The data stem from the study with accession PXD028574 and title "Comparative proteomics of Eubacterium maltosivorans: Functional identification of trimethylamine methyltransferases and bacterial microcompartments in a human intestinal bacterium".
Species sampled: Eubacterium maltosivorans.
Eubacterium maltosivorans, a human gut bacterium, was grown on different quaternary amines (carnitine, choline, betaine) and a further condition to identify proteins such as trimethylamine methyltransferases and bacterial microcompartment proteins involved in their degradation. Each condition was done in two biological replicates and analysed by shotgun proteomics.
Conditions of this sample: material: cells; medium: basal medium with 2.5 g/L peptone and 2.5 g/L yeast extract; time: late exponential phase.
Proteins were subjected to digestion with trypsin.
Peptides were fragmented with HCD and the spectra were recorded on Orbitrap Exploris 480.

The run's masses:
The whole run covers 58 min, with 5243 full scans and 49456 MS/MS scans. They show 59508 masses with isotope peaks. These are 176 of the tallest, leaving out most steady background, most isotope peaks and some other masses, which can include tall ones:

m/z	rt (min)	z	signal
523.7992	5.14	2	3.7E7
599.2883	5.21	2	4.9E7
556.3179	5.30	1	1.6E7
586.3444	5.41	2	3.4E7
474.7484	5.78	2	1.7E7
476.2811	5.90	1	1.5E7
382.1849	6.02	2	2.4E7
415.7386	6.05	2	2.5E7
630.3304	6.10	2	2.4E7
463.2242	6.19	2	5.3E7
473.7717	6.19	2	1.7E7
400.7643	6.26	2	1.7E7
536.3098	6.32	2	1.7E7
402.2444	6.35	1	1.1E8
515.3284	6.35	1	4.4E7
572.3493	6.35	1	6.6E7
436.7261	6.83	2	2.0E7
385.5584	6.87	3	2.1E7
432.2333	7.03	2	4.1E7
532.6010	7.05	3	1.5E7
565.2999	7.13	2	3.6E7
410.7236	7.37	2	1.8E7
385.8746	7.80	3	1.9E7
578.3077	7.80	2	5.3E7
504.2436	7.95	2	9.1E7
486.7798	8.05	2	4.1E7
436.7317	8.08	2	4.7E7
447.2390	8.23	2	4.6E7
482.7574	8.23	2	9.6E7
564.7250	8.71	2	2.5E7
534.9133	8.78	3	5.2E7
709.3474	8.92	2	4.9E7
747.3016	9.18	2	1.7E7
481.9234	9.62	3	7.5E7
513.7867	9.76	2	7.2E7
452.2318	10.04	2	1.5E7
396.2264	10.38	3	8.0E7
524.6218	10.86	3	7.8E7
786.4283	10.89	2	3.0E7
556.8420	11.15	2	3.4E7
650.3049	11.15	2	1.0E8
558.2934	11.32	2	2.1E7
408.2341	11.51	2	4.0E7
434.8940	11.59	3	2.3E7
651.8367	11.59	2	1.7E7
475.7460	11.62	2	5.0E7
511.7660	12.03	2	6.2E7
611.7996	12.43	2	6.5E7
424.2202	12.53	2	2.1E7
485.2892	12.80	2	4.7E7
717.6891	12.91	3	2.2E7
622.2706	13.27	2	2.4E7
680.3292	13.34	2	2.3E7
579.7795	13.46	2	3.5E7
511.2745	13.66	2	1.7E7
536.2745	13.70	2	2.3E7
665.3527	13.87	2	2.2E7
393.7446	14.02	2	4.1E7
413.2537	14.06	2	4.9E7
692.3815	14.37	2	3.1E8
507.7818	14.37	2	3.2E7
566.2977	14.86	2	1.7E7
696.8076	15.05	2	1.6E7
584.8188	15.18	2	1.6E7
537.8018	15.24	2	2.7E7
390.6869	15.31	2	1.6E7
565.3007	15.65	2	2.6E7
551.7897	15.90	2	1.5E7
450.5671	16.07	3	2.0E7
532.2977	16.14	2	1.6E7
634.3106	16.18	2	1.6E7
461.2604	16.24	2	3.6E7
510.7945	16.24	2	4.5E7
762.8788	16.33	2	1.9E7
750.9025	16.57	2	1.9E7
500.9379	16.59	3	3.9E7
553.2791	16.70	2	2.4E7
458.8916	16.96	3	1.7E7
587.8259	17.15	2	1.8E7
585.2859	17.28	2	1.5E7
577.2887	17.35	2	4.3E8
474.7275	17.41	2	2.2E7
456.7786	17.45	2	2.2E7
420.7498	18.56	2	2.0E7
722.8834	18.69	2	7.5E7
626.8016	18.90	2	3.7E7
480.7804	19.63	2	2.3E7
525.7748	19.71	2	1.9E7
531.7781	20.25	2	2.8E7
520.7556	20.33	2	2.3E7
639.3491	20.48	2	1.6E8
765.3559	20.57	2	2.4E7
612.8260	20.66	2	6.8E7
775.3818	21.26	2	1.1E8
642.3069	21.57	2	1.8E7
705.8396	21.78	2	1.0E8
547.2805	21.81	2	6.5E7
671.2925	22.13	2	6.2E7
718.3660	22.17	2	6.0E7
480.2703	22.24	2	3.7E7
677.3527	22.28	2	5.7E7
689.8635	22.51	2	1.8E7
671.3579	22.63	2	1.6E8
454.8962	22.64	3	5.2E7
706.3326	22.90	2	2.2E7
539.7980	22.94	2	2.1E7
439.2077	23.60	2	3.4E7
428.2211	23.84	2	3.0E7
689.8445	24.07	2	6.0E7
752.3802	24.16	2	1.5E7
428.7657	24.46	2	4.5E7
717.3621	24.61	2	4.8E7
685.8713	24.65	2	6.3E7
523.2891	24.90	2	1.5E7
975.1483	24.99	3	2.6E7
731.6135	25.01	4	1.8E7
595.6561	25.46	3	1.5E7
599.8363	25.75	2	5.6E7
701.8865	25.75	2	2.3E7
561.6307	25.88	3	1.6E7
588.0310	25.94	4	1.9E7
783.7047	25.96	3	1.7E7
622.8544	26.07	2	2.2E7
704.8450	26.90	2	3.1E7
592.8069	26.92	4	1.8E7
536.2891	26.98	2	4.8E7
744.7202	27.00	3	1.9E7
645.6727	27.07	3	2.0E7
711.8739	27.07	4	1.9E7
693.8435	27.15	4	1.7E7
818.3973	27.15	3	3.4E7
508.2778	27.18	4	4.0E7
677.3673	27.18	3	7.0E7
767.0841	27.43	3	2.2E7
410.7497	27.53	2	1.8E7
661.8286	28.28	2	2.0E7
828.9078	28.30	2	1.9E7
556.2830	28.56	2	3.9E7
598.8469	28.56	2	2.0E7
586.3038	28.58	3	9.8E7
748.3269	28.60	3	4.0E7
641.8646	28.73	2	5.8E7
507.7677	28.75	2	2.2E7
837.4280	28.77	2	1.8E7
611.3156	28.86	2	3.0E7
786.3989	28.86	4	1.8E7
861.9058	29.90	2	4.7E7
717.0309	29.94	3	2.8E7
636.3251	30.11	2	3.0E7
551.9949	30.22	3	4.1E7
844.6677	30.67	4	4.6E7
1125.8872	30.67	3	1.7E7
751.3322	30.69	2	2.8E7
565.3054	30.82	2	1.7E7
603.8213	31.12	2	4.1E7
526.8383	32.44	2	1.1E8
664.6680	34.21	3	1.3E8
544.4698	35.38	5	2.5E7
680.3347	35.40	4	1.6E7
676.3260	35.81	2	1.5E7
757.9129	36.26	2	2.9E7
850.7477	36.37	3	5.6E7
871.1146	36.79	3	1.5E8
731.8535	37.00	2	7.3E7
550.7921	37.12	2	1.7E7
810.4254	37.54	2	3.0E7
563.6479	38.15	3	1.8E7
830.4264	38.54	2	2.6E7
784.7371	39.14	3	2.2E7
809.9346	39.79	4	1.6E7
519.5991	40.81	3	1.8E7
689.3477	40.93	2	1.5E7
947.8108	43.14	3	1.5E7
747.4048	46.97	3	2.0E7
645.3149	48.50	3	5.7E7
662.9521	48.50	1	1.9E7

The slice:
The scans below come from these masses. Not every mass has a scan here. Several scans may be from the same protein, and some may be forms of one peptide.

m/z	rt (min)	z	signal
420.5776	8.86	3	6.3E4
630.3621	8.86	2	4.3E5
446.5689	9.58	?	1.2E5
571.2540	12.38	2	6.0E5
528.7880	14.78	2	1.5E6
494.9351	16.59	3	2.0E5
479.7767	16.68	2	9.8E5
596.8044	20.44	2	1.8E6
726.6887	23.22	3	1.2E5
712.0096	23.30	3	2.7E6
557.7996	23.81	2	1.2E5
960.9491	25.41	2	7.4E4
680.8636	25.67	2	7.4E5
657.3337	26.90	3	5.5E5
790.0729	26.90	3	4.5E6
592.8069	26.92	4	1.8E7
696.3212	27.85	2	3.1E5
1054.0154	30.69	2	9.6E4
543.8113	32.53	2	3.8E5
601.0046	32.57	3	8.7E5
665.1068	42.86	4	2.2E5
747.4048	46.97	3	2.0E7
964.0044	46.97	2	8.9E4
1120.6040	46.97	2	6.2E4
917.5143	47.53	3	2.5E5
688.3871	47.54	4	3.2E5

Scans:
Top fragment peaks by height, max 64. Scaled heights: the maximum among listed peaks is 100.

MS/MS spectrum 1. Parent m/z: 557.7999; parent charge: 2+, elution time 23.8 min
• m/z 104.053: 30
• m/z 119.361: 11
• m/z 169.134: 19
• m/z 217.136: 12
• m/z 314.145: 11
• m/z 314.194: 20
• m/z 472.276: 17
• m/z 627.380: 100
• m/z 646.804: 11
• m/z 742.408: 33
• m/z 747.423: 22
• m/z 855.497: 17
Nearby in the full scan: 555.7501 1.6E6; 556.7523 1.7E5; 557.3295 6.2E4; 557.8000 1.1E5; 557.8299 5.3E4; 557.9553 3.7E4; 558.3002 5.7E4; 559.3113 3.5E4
Suggested sequence: GAMIDPIIER
Conf.: 0.90
Next best: none
Protein: ATP phosphoribosyltransferase (hisG, A0A4P9C909)
Identified fragments:
immonium M	104.053
y(5)^2+	314.194
y(5)	627.380
y(6)	742.408
y(7)	855.497

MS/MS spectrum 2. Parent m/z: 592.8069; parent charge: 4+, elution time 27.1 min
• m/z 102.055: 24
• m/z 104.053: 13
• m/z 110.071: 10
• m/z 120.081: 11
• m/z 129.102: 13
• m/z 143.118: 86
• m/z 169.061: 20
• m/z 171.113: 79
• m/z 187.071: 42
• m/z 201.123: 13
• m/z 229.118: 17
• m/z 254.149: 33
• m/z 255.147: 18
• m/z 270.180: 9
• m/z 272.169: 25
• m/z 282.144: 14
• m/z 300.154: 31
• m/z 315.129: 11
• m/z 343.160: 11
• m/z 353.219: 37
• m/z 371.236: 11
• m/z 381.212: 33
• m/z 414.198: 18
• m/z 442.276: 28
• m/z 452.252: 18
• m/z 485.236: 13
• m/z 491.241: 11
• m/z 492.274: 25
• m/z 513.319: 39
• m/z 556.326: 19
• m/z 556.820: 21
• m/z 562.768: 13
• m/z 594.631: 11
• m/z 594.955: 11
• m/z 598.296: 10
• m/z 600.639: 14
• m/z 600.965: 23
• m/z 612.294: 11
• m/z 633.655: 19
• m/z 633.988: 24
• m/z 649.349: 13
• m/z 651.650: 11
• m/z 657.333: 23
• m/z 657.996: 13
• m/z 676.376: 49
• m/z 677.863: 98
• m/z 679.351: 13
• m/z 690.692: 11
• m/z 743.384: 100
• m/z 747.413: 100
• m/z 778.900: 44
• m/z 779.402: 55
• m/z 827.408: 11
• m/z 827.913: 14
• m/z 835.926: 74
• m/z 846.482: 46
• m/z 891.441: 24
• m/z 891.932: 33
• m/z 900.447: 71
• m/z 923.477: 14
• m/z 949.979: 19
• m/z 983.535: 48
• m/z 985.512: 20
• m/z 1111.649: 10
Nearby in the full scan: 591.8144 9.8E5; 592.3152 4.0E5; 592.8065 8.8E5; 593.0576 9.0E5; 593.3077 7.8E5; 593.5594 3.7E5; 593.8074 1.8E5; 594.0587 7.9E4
Suggested sequence: EGIVAVENAMGADKHVAYAAVPR
Conf.: 0.99
Next best: none
Protein: Dihydrolipoyl dehydrogenase (lpdA, A0A4P9CBA1)
Identified fragments:
a(1)	102.055
immonium M	104.053
immonium H	110.071
internal-GI-CO	143.118
b(2)-H2O	169.061
internal-GI	171.113
b(2)	187.071
internal-VE-CO	201.123
internal-VE	229.118
y(2)-NH3	255.147
internal-GIV	270.180
y(2)	272.169
b(3)-H2O	282.144
b(3)	300.154
internal-ENA	315.129
internal-VEN	343.160
y(3)	371.236
b(4)-H2O	381.212
internal-AVEN	414.198
y(4)	442.276
y(13)^3+	452.252
y(9)^2+	492.274
y(5)	513.319
y(10)^2+	556.326
y(17)^3+	600.639
y(18)^3+	633.655
y(18)^3+ iso1	633.988
y(12)^2+	649.349
y(19)^3+	657.333
y(6)	676.376
y(13)^2+	677.863
y(14)^2+	743.384
y(7)	747.413
y(15)^2+	778.900
y(15)^2+ iso1	779.402
y(16)-NH3^2+	827.408
y(16)-NH3^2+ iso1	827.913
y(16)^2+	835.926
y(8)	846.482
y(17)-H2O^2+	891.441
y(17)-NH3^2+	891.932
y(17)^2+	900.447
y(18)^2+	949.979
y(9)	983.535
y(19)^2+	985.512
y(10)	1111.649

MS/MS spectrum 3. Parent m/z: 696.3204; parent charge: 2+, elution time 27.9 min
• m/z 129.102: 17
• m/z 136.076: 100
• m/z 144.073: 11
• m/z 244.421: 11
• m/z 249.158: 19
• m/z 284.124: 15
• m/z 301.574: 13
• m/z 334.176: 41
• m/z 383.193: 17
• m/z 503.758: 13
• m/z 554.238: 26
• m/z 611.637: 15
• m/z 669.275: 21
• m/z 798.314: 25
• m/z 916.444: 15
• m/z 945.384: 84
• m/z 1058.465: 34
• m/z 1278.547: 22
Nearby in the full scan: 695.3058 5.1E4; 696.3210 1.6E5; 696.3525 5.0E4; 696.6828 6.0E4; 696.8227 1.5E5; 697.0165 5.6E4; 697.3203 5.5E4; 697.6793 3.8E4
Suggested sequence: IGYIFEDYDEK
Conf.: 0.99
Next best: none
Protein: ATP phosphoribosyltransferase (hisG, A0A4P9C909)
Identified fragments:
y(1)-H2O	129.102
immonium Y	136.076
b(3)	334.176
y(4)	554.238
y(5)	669.275
y(6)	798.314
y(7)	945.384
y(8)	1058.465
y(10)	1278.547

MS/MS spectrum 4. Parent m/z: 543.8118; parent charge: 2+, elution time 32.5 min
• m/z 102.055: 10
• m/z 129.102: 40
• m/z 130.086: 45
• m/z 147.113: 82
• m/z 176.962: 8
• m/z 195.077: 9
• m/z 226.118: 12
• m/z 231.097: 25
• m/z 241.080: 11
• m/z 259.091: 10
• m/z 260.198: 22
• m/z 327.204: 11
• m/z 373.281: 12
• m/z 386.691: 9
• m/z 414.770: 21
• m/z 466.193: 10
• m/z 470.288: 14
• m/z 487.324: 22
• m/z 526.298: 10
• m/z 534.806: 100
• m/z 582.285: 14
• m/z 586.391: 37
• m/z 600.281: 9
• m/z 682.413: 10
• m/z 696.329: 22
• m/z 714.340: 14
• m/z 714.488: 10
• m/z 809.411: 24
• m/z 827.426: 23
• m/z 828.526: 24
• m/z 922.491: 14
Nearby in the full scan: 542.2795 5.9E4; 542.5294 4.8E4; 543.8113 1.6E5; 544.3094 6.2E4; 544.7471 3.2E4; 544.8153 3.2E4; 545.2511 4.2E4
Suggested sequence: EENKVNLIK
Conf.: 0.99
Next best: none
Protein: Dihydrolipoyl dehydrogenase (lpdA, A0A4P9CBA1)
Identified fragments:
a(1)	102.055
y(1)-H2O	129.102
y(1)-NH3	130.086
y(1)	147.113
a(2)	231.097
b(2)-H2O	241.080
b(2)	259.091
y(2)	260.198
internal-VNL	327.204
y(3)	373.281
y(7)^2+	414.770
y(8)-H2O^2+	470.288
y(4)	487.324
p-H2O^2+	534.806
b(5)-H2O	582.285
y(5)	586.391
b(6)-H2O	696.329
b(6)	714.340
y(6)	714.488
b(7)-H2O	809.411
b(7)	827.426
y(7)	828.526
b(8)-H2O	922.491

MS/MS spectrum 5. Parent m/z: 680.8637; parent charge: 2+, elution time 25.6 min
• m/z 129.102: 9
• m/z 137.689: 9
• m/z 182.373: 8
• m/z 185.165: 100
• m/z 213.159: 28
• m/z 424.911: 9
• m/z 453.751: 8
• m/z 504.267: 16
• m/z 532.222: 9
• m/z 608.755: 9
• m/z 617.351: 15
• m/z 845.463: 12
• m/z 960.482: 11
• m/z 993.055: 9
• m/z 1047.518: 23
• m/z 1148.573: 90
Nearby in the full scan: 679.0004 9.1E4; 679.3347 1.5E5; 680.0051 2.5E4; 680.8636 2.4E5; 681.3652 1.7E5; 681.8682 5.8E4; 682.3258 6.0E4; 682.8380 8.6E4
Suggested sequence: VITSDEVLDLEK
Conf.: 0.99
Next best: none
Protein: Dihydrolipoyl dehydrogenase (lpdA, A0A4P9CBA1)
Identified fragments:
y(1)-H2O	129.102
a(2)	185.165
b(2)	213.159
y(4)	504.267
y(5)	617.351
y(7)	845.463
y(8)	960.482
y(9)	1047.518
y(10)	1148.573

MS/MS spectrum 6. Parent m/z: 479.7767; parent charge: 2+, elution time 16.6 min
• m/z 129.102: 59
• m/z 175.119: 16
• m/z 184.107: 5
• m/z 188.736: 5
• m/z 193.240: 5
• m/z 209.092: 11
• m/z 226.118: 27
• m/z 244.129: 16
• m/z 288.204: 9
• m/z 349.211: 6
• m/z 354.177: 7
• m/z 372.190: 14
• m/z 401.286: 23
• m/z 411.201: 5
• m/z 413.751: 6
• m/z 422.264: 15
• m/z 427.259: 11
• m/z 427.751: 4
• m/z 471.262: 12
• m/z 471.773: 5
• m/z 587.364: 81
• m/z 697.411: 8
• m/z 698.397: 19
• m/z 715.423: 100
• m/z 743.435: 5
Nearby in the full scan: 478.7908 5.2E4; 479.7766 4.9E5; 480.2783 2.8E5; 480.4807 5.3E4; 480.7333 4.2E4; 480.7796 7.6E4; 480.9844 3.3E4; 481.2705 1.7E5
Suggested sequence: DKQWIIR
Conf.: 0.99
Next best: none
Protein: SigB/SigF/SigG family RNA polymerase sigma factor (CPZ25_016955, A0A4P9CE13)
Identified fragments:
y(1)	175.119
b(2)-H2O	226.118
b(2)	244.129
y(2)	288.204
b(3)-H2O	354.177
b(3)	372.190
y(3)	401.286
y(6)-NH3^2+	413.751
y(6)^2+	422.264
p-NH3^2+	471.262
y(4)	587.364
y(5)-NH3	698.397
y(5)	715.423

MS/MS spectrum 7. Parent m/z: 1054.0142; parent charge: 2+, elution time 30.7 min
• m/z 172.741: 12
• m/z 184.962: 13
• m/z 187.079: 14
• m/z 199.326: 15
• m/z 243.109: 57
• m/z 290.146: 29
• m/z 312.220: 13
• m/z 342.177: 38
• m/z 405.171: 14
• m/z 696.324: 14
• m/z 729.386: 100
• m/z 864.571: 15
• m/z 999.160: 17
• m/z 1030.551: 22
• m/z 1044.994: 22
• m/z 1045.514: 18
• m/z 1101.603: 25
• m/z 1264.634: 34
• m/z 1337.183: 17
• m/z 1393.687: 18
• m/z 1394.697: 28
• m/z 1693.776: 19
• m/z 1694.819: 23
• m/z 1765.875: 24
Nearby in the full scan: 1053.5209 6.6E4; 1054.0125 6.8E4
Suggested sequence: not identified

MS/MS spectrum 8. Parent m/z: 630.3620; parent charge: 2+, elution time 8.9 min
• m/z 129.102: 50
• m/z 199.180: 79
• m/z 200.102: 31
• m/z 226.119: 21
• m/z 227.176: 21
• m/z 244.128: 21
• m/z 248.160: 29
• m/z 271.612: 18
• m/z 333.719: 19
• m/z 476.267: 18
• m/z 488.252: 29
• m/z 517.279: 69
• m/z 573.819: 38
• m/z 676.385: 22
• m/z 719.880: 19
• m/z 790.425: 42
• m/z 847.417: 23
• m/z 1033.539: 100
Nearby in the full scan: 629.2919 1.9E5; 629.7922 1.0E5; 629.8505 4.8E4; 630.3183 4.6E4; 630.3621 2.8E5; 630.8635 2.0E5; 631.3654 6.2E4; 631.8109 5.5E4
Suggested sequence: IIDKNTVEVTK
Conf.: 0.99
Next best: none
Protein: Dihydrolipoyl dehydrogenase (lpdA, A0A4P9CBA1)
Identified fragments:
y(1)-H2O	129.102
a(2)	199.180
b(2)	227.176
internal-DK	244.128
y(2)	248.160
y(4)	476.267
y(9)^2+	517.279
y(10)^2+	573.819
y(6)	676.385
y(7)	790.425
y(9)	1033.539

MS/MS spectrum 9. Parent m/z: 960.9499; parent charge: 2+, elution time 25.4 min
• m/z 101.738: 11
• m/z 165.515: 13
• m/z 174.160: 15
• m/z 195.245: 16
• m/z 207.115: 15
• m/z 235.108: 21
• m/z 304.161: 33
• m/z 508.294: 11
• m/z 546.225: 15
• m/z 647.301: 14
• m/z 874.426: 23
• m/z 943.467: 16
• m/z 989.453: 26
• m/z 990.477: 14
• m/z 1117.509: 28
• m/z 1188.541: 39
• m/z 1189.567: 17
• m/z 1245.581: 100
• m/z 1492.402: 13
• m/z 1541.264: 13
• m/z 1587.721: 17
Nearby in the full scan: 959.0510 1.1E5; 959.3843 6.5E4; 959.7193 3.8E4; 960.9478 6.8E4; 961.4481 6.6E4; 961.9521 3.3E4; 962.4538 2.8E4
Suggested sequence: SFVDNLGAQDAGVEVDER
Conf.: 0.99
Next best: none
Protein: Dihydrolipoyl dehydrogenase (lpdA, A0A4P9CBA1)
Identified fragments:
a(2)	207.115
b(2)	235.108
y(2)	304.161
b(5)-NH3	546.225
y(5)	647.301
y(8)	874.426
y(9)	989.453
y(10)	1117.509
y(11)	1188.541
y(12)	1245.581
y(15)	1587.721

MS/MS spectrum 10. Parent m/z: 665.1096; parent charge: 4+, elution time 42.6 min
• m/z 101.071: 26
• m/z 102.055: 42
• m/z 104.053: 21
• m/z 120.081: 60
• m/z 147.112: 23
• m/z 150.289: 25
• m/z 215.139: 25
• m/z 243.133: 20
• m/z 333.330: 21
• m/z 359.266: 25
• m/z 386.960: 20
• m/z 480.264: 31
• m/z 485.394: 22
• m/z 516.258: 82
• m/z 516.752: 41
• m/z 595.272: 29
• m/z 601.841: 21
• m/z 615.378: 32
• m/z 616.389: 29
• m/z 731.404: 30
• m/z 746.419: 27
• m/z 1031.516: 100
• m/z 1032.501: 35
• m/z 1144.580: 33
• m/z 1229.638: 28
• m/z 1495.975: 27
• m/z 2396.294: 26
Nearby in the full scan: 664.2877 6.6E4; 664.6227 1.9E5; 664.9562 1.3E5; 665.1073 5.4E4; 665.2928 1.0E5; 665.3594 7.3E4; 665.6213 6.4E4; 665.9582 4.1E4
Suggested sequence: MGTKVTIVEALEQILPNEDKDVSK
Conf.: 0.60
Next best: another sequence or form 0.40
Protein: Dihydrolipoyl dehydrogenase (lpdA, A0A4P9CBA1), if the peptide is right
Identified fragments:
immonium Q	101.071
immonium E	102.055
immonium M	104.053
y(1)	147.112
b(9)^2+	480.264
y(9)^2+	516.258
b(7)	731.404
y(9)	1031.516
y(10)	1144.580

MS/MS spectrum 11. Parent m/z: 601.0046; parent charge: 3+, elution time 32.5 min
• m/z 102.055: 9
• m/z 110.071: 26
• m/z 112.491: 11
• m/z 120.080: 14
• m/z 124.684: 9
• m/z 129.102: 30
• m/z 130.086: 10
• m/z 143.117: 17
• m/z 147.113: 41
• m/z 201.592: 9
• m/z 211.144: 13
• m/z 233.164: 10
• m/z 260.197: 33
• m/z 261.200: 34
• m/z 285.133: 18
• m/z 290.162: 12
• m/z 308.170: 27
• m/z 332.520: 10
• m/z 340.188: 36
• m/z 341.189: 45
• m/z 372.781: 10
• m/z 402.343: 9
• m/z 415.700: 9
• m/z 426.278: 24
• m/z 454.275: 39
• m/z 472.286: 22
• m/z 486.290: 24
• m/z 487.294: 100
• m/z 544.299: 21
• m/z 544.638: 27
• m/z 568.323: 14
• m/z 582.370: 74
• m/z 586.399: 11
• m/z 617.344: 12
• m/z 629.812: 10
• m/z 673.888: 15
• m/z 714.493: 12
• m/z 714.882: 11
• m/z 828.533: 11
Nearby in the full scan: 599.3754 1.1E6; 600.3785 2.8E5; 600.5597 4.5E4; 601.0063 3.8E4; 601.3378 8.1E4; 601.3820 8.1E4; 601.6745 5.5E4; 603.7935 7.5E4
Compared with scan 4, the neutral mass is about 714.38 Da heavier. Shared peaks include that scan's y(1), y(2), y(5), y(6) and y(7).
Suggested sequence: GIHFLFEENKVNLIK
Conf.: 0.99
Next best: none
Protein: Dihydrolipoyl dehydrogenase (lpdA, A0A4P9CBA1)
Identified fragments:
immonium E	102.055
immonium H	110.071
immonium F	120.080
y(1)-H2O	129.102
y(1)-NH3	130.086
a(2)	143.117
y(1)	147.113
y(2)	260.197
b(3)-H2O	290.162
b(3)	308.170
y(13)^3+	544.299
y(13)^3+ iso1	544.638
b(5)	568.323
y(5)	586.399
y(10)^2+	617.344
y(11)^2+	673.888
y(6)	714.493
y(7)	828.533

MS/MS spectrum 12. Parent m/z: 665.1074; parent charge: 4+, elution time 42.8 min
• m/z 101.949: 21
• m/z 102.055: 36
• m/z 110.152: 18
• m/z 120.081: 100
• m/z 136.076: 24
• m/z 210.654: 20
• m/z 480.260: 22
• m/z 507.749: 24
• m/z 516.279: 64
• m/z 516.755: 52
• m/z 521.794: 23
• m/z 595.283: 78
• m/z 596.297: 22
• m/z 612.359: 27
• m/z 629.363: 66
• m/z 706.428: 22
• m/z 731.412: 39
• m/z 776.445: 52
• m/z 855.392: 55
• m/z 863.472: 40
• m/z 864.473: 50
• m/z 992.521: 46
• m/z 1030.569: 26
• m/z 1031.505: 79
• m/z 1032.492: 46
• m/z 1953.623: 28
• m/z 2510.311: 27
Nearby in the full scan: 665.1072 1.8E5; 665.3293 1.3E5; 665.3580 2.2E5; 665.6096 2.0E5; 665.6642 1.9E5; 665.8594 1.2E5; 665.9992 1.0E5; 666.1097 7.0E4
Suggested sequence: MGTKVTIVEALEQILPNEDKDVSK
Conf.: 0.60
Next best: another sequence or form 0.40
Protein: Dihydrolipoyl dehydrogenase (lpdA, A0A4P9CBA1), if the peptide is right
Identified fragments:
immonium E	102.055
b(9)^2+	480.260
y(9)-NH3^2+	507.749
b(7)	731.412
b(10)	1030.569
y(9)	1031.505
Probable second peptide in the scan: THNLEPYFESFINNLR/3 at m/z 665.33, with b(5) 595.283, y(6) 776.445, y(7) 863.472, y(8) 992.521

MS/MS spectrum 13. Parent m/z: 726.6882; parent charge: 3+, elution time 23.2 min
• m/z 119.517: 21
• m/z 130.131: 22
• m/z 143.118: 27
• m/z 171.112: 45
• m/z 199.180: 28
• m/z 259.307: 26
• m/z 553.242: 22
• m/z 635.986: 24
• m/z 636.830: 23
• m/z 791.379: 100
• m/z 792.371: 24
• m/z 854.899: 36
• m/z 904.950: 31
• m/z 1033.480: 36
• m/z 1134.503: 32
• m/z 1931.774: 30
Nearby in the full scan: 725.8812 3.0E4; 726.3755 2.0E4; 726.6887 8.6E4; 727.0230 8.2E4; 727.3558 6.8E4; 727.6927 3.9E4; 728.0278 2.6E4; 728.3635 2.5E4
Suggested sequence: LGAEVTCIEKDEVGGTC[+71.0371]LNR
Conf.: 0.35
Next best: another sequence or form 0.65
Protein: Dihydrolipoyl dehydrogenase (lpdA, A0A4P9CBA1), if the peptide is right
Identified fragments:
a(2)	143.118
b(2)	171.112
y(7)	791.379
y(15)^2+	854.899
y(10)	1134.503

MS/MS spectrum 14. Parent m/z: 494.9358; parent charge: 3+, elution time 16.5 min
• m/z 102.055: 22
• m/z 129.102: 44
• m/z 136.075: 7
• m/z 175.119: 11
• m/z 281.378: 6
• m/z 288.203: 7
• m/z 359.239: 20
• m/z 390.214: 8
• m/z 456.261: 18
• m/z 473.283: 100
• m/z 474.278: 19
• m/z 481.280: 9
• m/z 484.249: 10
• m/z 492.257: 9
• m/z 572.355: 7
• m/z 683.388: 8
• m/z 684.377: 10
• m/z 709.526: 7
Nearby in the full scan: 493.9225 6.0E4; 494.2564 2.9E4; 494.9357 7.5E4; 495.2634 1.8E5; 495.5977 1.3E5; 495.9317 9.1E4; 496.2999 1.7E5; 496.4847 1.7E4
Suggested sequence: KKTEAEHEEILR
Conf.: 0.70
Next best: another sequence or form 0.30
Protein: Endonuclease MutS2 (mutS2, A0A4P9C6F7), if the peptide is right
Identified fragments:
immonium E	102.055
b(2)^2+	129.102
y(1)	175.119
y(2)	288.203

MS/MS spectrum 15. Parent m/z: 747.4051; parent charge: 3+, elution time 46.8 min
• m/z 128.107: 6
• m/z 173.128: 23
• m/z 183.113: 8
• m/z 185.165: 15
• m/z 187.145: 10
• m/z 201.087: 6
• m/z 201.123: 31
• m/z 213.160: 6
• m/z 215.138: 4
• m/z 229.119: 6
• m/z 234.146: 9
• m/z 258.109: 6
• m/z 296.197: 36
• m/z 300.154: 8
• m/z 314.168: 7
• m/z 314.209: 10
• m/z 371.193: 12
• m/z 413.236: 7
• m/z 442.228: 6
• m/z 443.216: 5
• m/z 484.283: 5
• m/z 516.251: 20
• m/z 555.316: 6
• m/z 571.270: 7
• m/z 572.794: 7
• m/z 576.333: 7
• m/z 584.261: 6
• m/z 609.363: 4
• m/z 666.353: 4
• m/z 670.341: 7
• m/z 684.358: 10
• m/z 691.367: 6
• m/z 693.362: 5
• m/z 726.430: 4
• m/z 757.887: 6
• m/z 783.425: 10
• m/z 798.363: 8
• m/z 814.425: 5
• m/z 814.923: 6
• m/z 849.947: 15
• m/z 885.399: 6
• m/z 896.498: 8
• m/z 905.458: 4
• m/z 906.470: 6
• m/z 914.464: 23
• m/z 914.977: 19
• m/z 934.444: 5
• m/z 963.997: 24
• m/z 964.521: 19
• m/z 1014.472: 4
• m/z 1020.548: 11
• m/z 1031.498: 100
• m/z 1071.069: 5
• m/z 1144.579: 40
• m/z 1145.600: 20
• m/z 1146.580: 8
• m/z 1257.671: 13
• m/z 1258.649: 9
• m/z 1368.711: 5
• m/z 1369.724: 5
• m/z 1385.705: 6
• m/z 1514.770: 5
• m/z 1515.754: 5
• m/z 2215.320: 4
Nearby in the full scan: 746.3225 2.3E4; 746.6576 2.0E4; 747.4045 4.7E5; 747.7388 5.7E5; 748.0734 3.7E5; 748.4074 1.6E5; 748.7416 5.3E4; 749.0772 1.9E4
Suggested sequence: VTIVEALEQILPNEDKDVSK
Conf.: 0.99
Next best: none
Protein: Dihydrolipoyl dehydrogenase (lpdA, A0A4P9CBA1)
Identified fragments:
a(2)	173.128
b(2)-H2O	183.113
internal-IV-CO	185.165
internal-TI-CO	187.145
internal-EA	201.087
b(2)	201.123
internal-IV	213.160
internal-TI	215.138
internal-VE	229.119
y(2)	234.146
internal-EQ	258.109
b(3)-H2O	296.197
internal-VEA	300.154
internal-EAL	314.168
b(3)	314.209
internal-LEQ	371.193
internal-IVEA	413.236
internal-ALEQ	442.228
y(9)^2+	516.251
y(10)^2+	572.794
y(5)	576.333
internal-PNEDK	584.261
y(12)-H2O^2+	684.358
y(6)	691.367
y(12)^2+	693.362
b(7)	726.430
y(13)^2+	757.887
y(14)^2+	814.425
y(14)^2+ iso1	814.923
y(15)^2+	849.947
y(16)-H2O^2+	905.458
y(16)^2+	914.464
y(8)	934.444
y(17)^2+	963.997
y(9)-NH3	1014.472
y(18)^2+	1020.548
y(9)	1031.498
y(19)^2+	1071.069
y(10)	1144.579
y(11)	1257.671
y(12)-NH3	1368.711
y(12)-NH3 iso1	1369.724
y(12)	1385.705
y(13)	1514.770

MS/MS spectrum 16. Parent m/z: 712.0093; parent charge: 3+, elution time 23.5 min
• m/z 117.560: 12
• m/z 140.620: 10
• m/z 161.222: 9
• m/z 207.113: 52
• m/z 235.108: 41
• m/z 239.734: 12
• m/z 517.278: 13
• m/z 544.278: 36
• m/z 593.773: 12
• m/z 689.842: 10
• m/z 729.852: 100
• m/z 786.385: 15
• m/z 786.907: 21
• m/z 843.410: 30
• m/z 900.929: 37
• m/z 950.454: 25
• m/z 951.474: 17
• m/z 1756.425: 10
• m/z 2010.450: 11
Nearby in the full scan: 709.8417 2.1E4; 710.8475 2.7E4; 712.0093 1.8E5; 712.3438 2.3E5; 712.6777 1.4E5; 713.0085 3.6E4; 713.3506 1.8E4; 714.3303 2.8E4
Suggested sequence: SFVDNLGAQDAGVEVDERGR
Conf.: 0.90
Next best: none
Protein: Dihydrolipoyl dehydrogenase (lpdA, A0A4P9CBA1)
Identified fragments:
a(2)	207.113
b(2)	235.108
y(4)	517.278
y(10)^2+	544.278
y(14)^2+	729.852
y(15)^2+	786.385
y(16)^2+	843.410
y(17)^2+	900.929
y(18)^2+	950.454

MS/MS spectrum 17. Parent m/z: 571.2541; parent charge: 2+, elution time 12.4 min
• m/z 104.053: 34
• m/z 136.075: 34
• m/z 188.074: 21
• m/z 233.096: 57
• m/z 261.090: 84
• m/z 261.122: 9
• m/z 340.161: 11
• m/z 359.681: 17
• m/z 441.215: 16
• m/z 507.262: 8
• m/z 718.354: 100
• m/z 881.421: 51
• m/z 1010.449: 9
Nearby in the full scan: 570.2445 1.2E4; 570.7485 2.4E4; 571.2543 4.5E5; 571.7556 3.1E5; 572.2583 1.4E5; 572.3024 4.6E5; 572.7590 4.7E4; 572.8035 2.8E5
Suggested sequence: MEYPNQMTK
Conf.: 0.99
Next best: none
Protein: SigB/SigF/SigG family RNA polymerase sigma factor (CPZ25_016955, A0A4P9CE13)
Identified fragments:
immonium M	104.053
immonium Y	136.075
a(2)	233.096
b(2)	261.090
internal-YP	261.122
internal-PNQ	340.161
y(6)^2+	359.681
y(7)^2+	441.215
y(4)	507.262
y(6)	718.354
y(7)	881.421
y(8)	1010.449

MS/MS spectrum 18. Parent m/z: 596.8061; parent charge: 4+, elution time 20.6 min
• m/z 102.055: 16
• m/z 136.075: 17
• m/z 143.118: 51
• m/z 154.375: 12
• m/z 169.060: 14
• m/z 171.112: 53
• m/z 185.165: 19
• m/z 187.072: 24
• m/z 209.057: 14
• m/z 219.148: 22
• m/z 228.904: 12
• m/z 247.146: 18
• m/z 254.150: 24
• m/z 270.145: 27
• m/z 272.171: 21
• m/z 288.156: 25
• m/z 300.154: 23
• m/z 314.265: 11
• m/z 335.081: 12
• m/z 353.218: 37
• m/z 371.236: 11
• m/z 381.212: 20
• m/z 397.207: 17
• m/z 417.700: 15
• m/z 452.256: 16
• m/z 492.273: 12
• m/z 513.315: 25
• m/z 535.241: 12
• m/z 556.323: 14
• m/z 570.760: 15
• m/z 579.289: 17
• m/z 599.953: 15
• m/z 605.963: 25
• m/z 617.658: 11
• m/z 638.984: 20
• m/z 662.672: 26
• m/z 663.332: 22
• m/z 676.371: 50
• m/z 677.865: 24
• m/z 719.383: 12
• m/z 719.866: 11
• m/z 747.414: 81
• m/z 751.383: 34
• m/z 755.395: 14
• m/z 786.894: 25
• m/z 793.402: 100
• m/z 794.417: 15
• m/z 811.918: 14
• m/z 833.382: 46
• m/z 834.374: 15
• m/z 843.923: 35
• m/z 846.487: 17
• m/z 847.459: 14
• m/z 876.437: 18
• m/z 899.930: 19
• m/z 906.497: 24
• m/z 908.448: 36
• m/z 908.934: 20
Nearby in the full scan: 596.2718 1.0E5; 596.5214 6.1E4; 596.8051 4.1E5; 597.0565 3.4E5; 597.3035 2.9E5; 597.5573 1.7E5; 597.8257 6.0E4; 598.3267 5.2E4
Compared with scan 2, the neutral mass is about 16.00 Da heavier. The peaks in common include scan 2's y(3), y(5), y(6), y(7), y(8), y(9)^2+, y(10)^2+ and y(13)^2+. Shifted by that mass, divided by the ion's charge: that scan's y(14)^2+ to 751.383, y(15)^2+ to 786.894, y(16)^2+ to 843.923, y(17)^2+ to 908.448, y(17)^3+ to 605.963.
Suggested sequence: EGIVAVENAM[+15.9949]GADKHVAYAAVPR
Conf.: 0.99
Next best: none
Protein: Dihydrolipoyl dehydrogenase (lpdA, A0A4P9CBA1)
Identified fragments:
a(1)	102.055
immonium Y	136.075
internal-GI-CO	143.118
b(2)-H2O	169.060
internal-GI	171.112
b(2)	187.072
y(2)	272.171
b(3)	300.154
y(3)	371.236
b(4)-H2O	381.212
b(5)-H2O	452.256
y(9)^2+	492.273
y(5)	513.315
y(10)^2+	556.323
y(17)^3+	605.963
y(18)^3+	638.984
y(19)^3+	662.672
y(6)	676.371
y(13)^2+	677.865
y(14)-CH4SO^2+	719.383
y(7)	747.414
y(14)^2+	751.383
y(15)^2+	786.894
b(8)-H2O	794.417
y(16)-CH4SO^2+	811.918
y(16)^2+	843.923
y(8)	846.487
y(17)-NH3^2+	899.930
y(17)^2+	908.448

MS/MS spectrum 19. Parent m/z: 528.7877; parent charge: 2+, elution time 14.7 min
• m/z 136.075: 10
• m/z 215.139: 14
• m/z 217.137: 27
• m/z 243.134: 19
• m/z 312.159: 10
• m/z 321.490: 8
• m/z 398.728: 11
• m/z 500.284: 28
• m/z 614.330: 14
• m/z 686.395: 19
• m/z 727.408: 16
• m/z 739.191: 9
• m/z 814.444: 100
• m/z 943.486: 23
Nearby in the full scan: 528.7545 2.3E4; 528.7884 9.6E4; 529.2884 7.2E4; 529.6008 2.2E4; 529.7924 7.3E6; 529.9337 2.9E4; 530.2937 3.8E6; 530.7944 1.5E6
Suggested sequence: LESLNPVER
Conf.: 0.99
Next best: none
Protein: SigB/SigF/SigG family RNA polymerase sigma factor (CPZ25_016955, A0A4P9CE13)
Identified fragments:
a(2)	215.139
b(2)	243.134
b(3)-H2O	312.159
y(4)	500.284
y(5)	614.330
y(6)	727.408
y(7)	814.444
y(8)	943.486

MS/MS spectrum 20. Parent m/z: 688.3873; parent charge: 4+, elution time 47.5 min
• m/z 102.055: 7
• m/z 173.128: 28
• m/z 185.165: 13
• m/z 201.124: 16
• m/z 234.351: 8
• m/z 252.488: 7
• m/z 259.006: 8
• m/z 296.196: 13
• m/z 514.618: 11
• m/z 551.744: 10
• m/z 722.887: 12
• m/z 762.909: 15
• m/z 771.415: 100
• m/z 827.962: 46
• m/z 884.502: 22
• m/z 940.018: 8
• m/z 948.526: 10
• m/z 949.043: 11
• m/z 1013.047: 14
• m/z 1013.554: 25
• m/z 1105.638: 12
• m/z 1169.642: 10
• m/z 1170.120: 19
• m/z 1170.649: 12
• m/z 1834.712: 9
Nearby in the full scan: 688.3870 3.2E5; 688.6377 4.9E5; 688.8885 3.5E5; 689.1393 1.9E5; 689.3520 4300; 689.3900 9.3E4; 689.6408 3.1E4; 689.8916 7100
Relative to scan 15, the neutral mass is about 510.33 Da heavier. Recurring here: that scan's b(2). Shifted by that mass, divided by the ion's charge: scan 15's y(9)^2+ to 771.415 (y(13)^2+ here), y(10)^2+ to 827.962 (y(14)^2+ here), y(12)^2+ to 948.526 (y(16)^2+ here), y(13)^2+ to 1013.047 (y(17)^2+ here), y(16)^2+ to 1169.642 (y(20)^2+ here).
Suggested sequence: VTIVEALEQILPNEDKDVSKQLLR
Conf.: 0.90
Next best: none
Protein: Dihydrolipoyl dehydrogenase (lpdA, A0A4P9CBA1)
Identified fragments:
immonium E	102.055
a(2)	173.128
b(2)	201.124
b(3)-H2O	296.196
y(13)^3+	514.618
y(12)^2+	722.887
y(13)-NH3^2+	762.909
y(13)^2+	771.415
y(14)^2+	827.962
y(15)^2+	884.502
y(16)-NH3^2+	940.018
y(16)^2+	948.526
y(17)^2+	1013.047
y(17)^2+ iso1	1013.554
y(20)^2+	1169.642

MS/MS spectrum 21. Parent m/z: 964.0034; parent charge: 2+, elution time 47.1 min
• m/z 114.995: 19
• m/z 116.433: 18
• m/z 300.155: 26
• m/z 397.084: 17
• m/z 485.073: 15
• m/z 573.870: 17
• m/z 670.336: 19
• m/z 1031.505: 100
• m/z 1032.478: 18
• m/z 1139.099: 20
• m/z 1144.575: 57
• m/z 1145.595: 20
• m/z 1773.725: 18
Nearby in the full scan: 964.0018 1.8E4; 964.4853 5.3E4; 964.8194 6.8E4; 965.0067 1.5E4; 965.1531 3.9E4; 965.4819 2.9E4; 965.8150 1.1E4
Suggested sequence: VEALEQILPNEDKDVSK
Conf.: 0.90
Next best: none
Protein: Dihydrolipoyl dehydrogenase (lpdA, A0A4P9CBA1)
Identified fragments:
b(3)	300.155
b(6)	670.336
y(9)	1031.505
y(10)	1144.575

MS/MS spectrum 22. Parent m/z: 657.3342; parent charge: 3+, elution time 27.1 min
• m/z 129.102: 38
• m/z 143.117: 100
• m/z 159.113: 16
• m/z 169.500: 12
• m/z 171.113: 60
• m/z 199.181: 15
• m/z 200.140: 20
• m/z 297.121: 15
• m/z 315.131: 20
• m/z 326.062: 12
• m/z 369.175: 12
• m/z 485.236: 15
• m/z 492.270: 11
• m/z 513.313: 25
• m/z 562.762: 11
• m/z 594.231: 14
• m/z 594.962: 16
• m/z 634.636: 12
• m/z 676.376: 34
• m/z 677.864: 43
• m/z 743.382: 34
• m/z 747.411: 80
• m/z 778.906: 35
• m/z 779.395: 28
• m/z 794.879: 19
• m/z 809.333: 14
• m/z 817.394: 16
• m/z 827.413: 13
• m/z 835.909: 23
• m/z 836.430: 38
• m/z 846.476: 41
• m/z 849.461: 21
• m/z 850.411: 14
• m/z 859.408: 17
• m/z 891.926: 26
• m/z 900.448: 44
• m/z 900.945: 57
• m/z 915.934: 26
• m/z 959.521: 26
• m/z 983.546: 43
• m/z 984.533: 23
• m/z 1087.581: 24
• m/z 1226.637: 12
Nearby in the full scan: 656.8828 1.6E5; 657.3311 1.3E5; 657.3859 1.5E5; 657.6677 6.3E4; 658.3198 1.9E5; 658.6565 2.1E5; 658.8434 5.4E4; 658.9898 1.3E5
Compared with scan 2, the neutral mass is about 398.22 Da lighter. The two peak together, so the shorter may have broken off the longer in the ion source. The peaks in common include that scan's y(8), y(9), y(9)^2+, y(13)^2+, y(14)^2+, y(15)^2+, y(16)^2+ and y(17)^2+.
Suggested sequence: AVENAMGADKHVAYAAVPR
Conf.: 0.99
Next best: none
Protein: Dihydrolipoyl dehydrogenase (lpdA, A0A4P9CBA1)
Identified fragments:
a(2)	143.117
b(2)	171.113
internal-ENA-H2O	297.121
internal-ENA	315.131
b(5)	485.236
y(9)^2+	492.270
y(5)	513.313
b(11)^2+	562.762
y(6)	676.376
y(13)^2+	677.864
y(14)^2+	743.382
y(7)	747.411
y(15)^2+	778.906
y(16)-NH3^2+	827.413
y(16)^2+	835.909
y(8)	846.476
y(17)-NH3^2+	891.926
y(17)^2+	900.448
y(17)^2+ iso1	900.945
y(9)	983.546

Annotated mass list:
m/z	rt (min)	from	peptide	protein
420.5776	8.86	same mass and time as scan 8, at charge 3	IIDKNTVEVTK	lpdA
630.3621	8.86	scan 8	IIDKNTVEVTK	lpdA
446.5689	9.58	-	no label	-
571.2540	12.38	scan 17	MEYPNQMTK	SigB/SigF/SigG family RNA polymerase sigma factor (A0A4P9CE13)
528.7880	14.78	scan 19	LESLNPVER	SigB/SigF/SigG family RNA polymerase sigma factor (A0A4P9CE13)
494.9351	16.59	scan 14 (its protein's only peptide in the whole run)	KKTEAEHEEILR (uncertain)	mutS2, if the peptide is right (rests on one peptide)
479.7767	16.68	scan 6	DKQWIIR	SigB/SigF/SigG family RNA polymerase sigma factor (A0A4P9CE13)
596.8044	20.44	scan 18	EGIVAVENAM[+15.9949]GADKHVAYAAVPR	lpdA
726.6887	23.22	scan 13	LGAEVTCIEKDEVGGTC[+71.0371]LNR (only a guess)	lpdA, if the peptide is right
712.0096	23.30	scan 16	SFVDNLGAQDAGVEVDERGR	lpdA
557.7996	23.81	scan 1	GAMIDPIIER	hisG
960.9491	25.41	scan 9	SFVDNLGAQDAGVEVDER	lpdA
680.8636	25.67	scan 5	VITSDEVLDLEK	lpdA
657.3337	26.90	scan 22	AVENAMGADKHVAYAAVPR	lpdA
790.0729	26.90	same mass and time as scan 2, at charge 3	EGIVAVENAMGADKHVAYAAVPR	lpdA
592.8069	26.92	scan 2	EGIVAVENAMGADKHVAYAAVPR	lpdA
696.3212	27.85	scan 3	IGYIFEDYDEK	hisG
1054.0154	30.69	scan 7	no label	-
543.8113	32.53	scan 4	EENKVNLIK	lpdA
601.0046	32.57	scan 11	GIHFLFEENKVNLIK	lpdA
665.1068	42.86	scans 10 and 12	MGTKVTIVEALEQILPNEDKDVSK (uncertain)	lpdA, if the peptide is right
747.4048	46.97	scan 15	VTIVEALEQILPNEDKDVSK	lpdA
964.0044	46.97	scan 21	VEALEQILPNEDKDVSK	lpdA
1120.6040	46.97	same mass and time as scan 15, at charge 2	VTIVEALEQILPNEDKDVSK	lpdA
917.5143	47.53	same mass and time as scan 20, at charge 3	VTIVEALEQILPNEDKDVSKQLLR	lpdA
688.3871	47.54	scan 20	VTIVEALEQILPNEDKDVSKQLLR	lpdA

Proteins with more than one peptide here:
- Scans 1 and 3: 2 peptides of ATP phosphoribosyltransferase (hisG, A0A4P9C909). These scans cover residues 23-33 and 192-201 of its 209 residues.
- Scans 2, 4, 5, 8, 9, 11, 15, 16, 18, 20, 21 and 22: 11 peptides of Dihydrolipoyl dehydrogenase (lpdA, A0A4P9CBA1). These scans cover residues 94-108, 113-123, 157-168, 196-219, 267-286 and 319-341 of its 457 residues. Scans 10, 12 and 13 may belong here too.
- Scans 6, 17 and 19: 3 peptides of SigB/SigF/SigG family RNA polymerase sigma factor (CPZ25_016955, A0A4P9CE13). These scans cover residues 1-9, 97-103 and 200-208 of its 250 residues.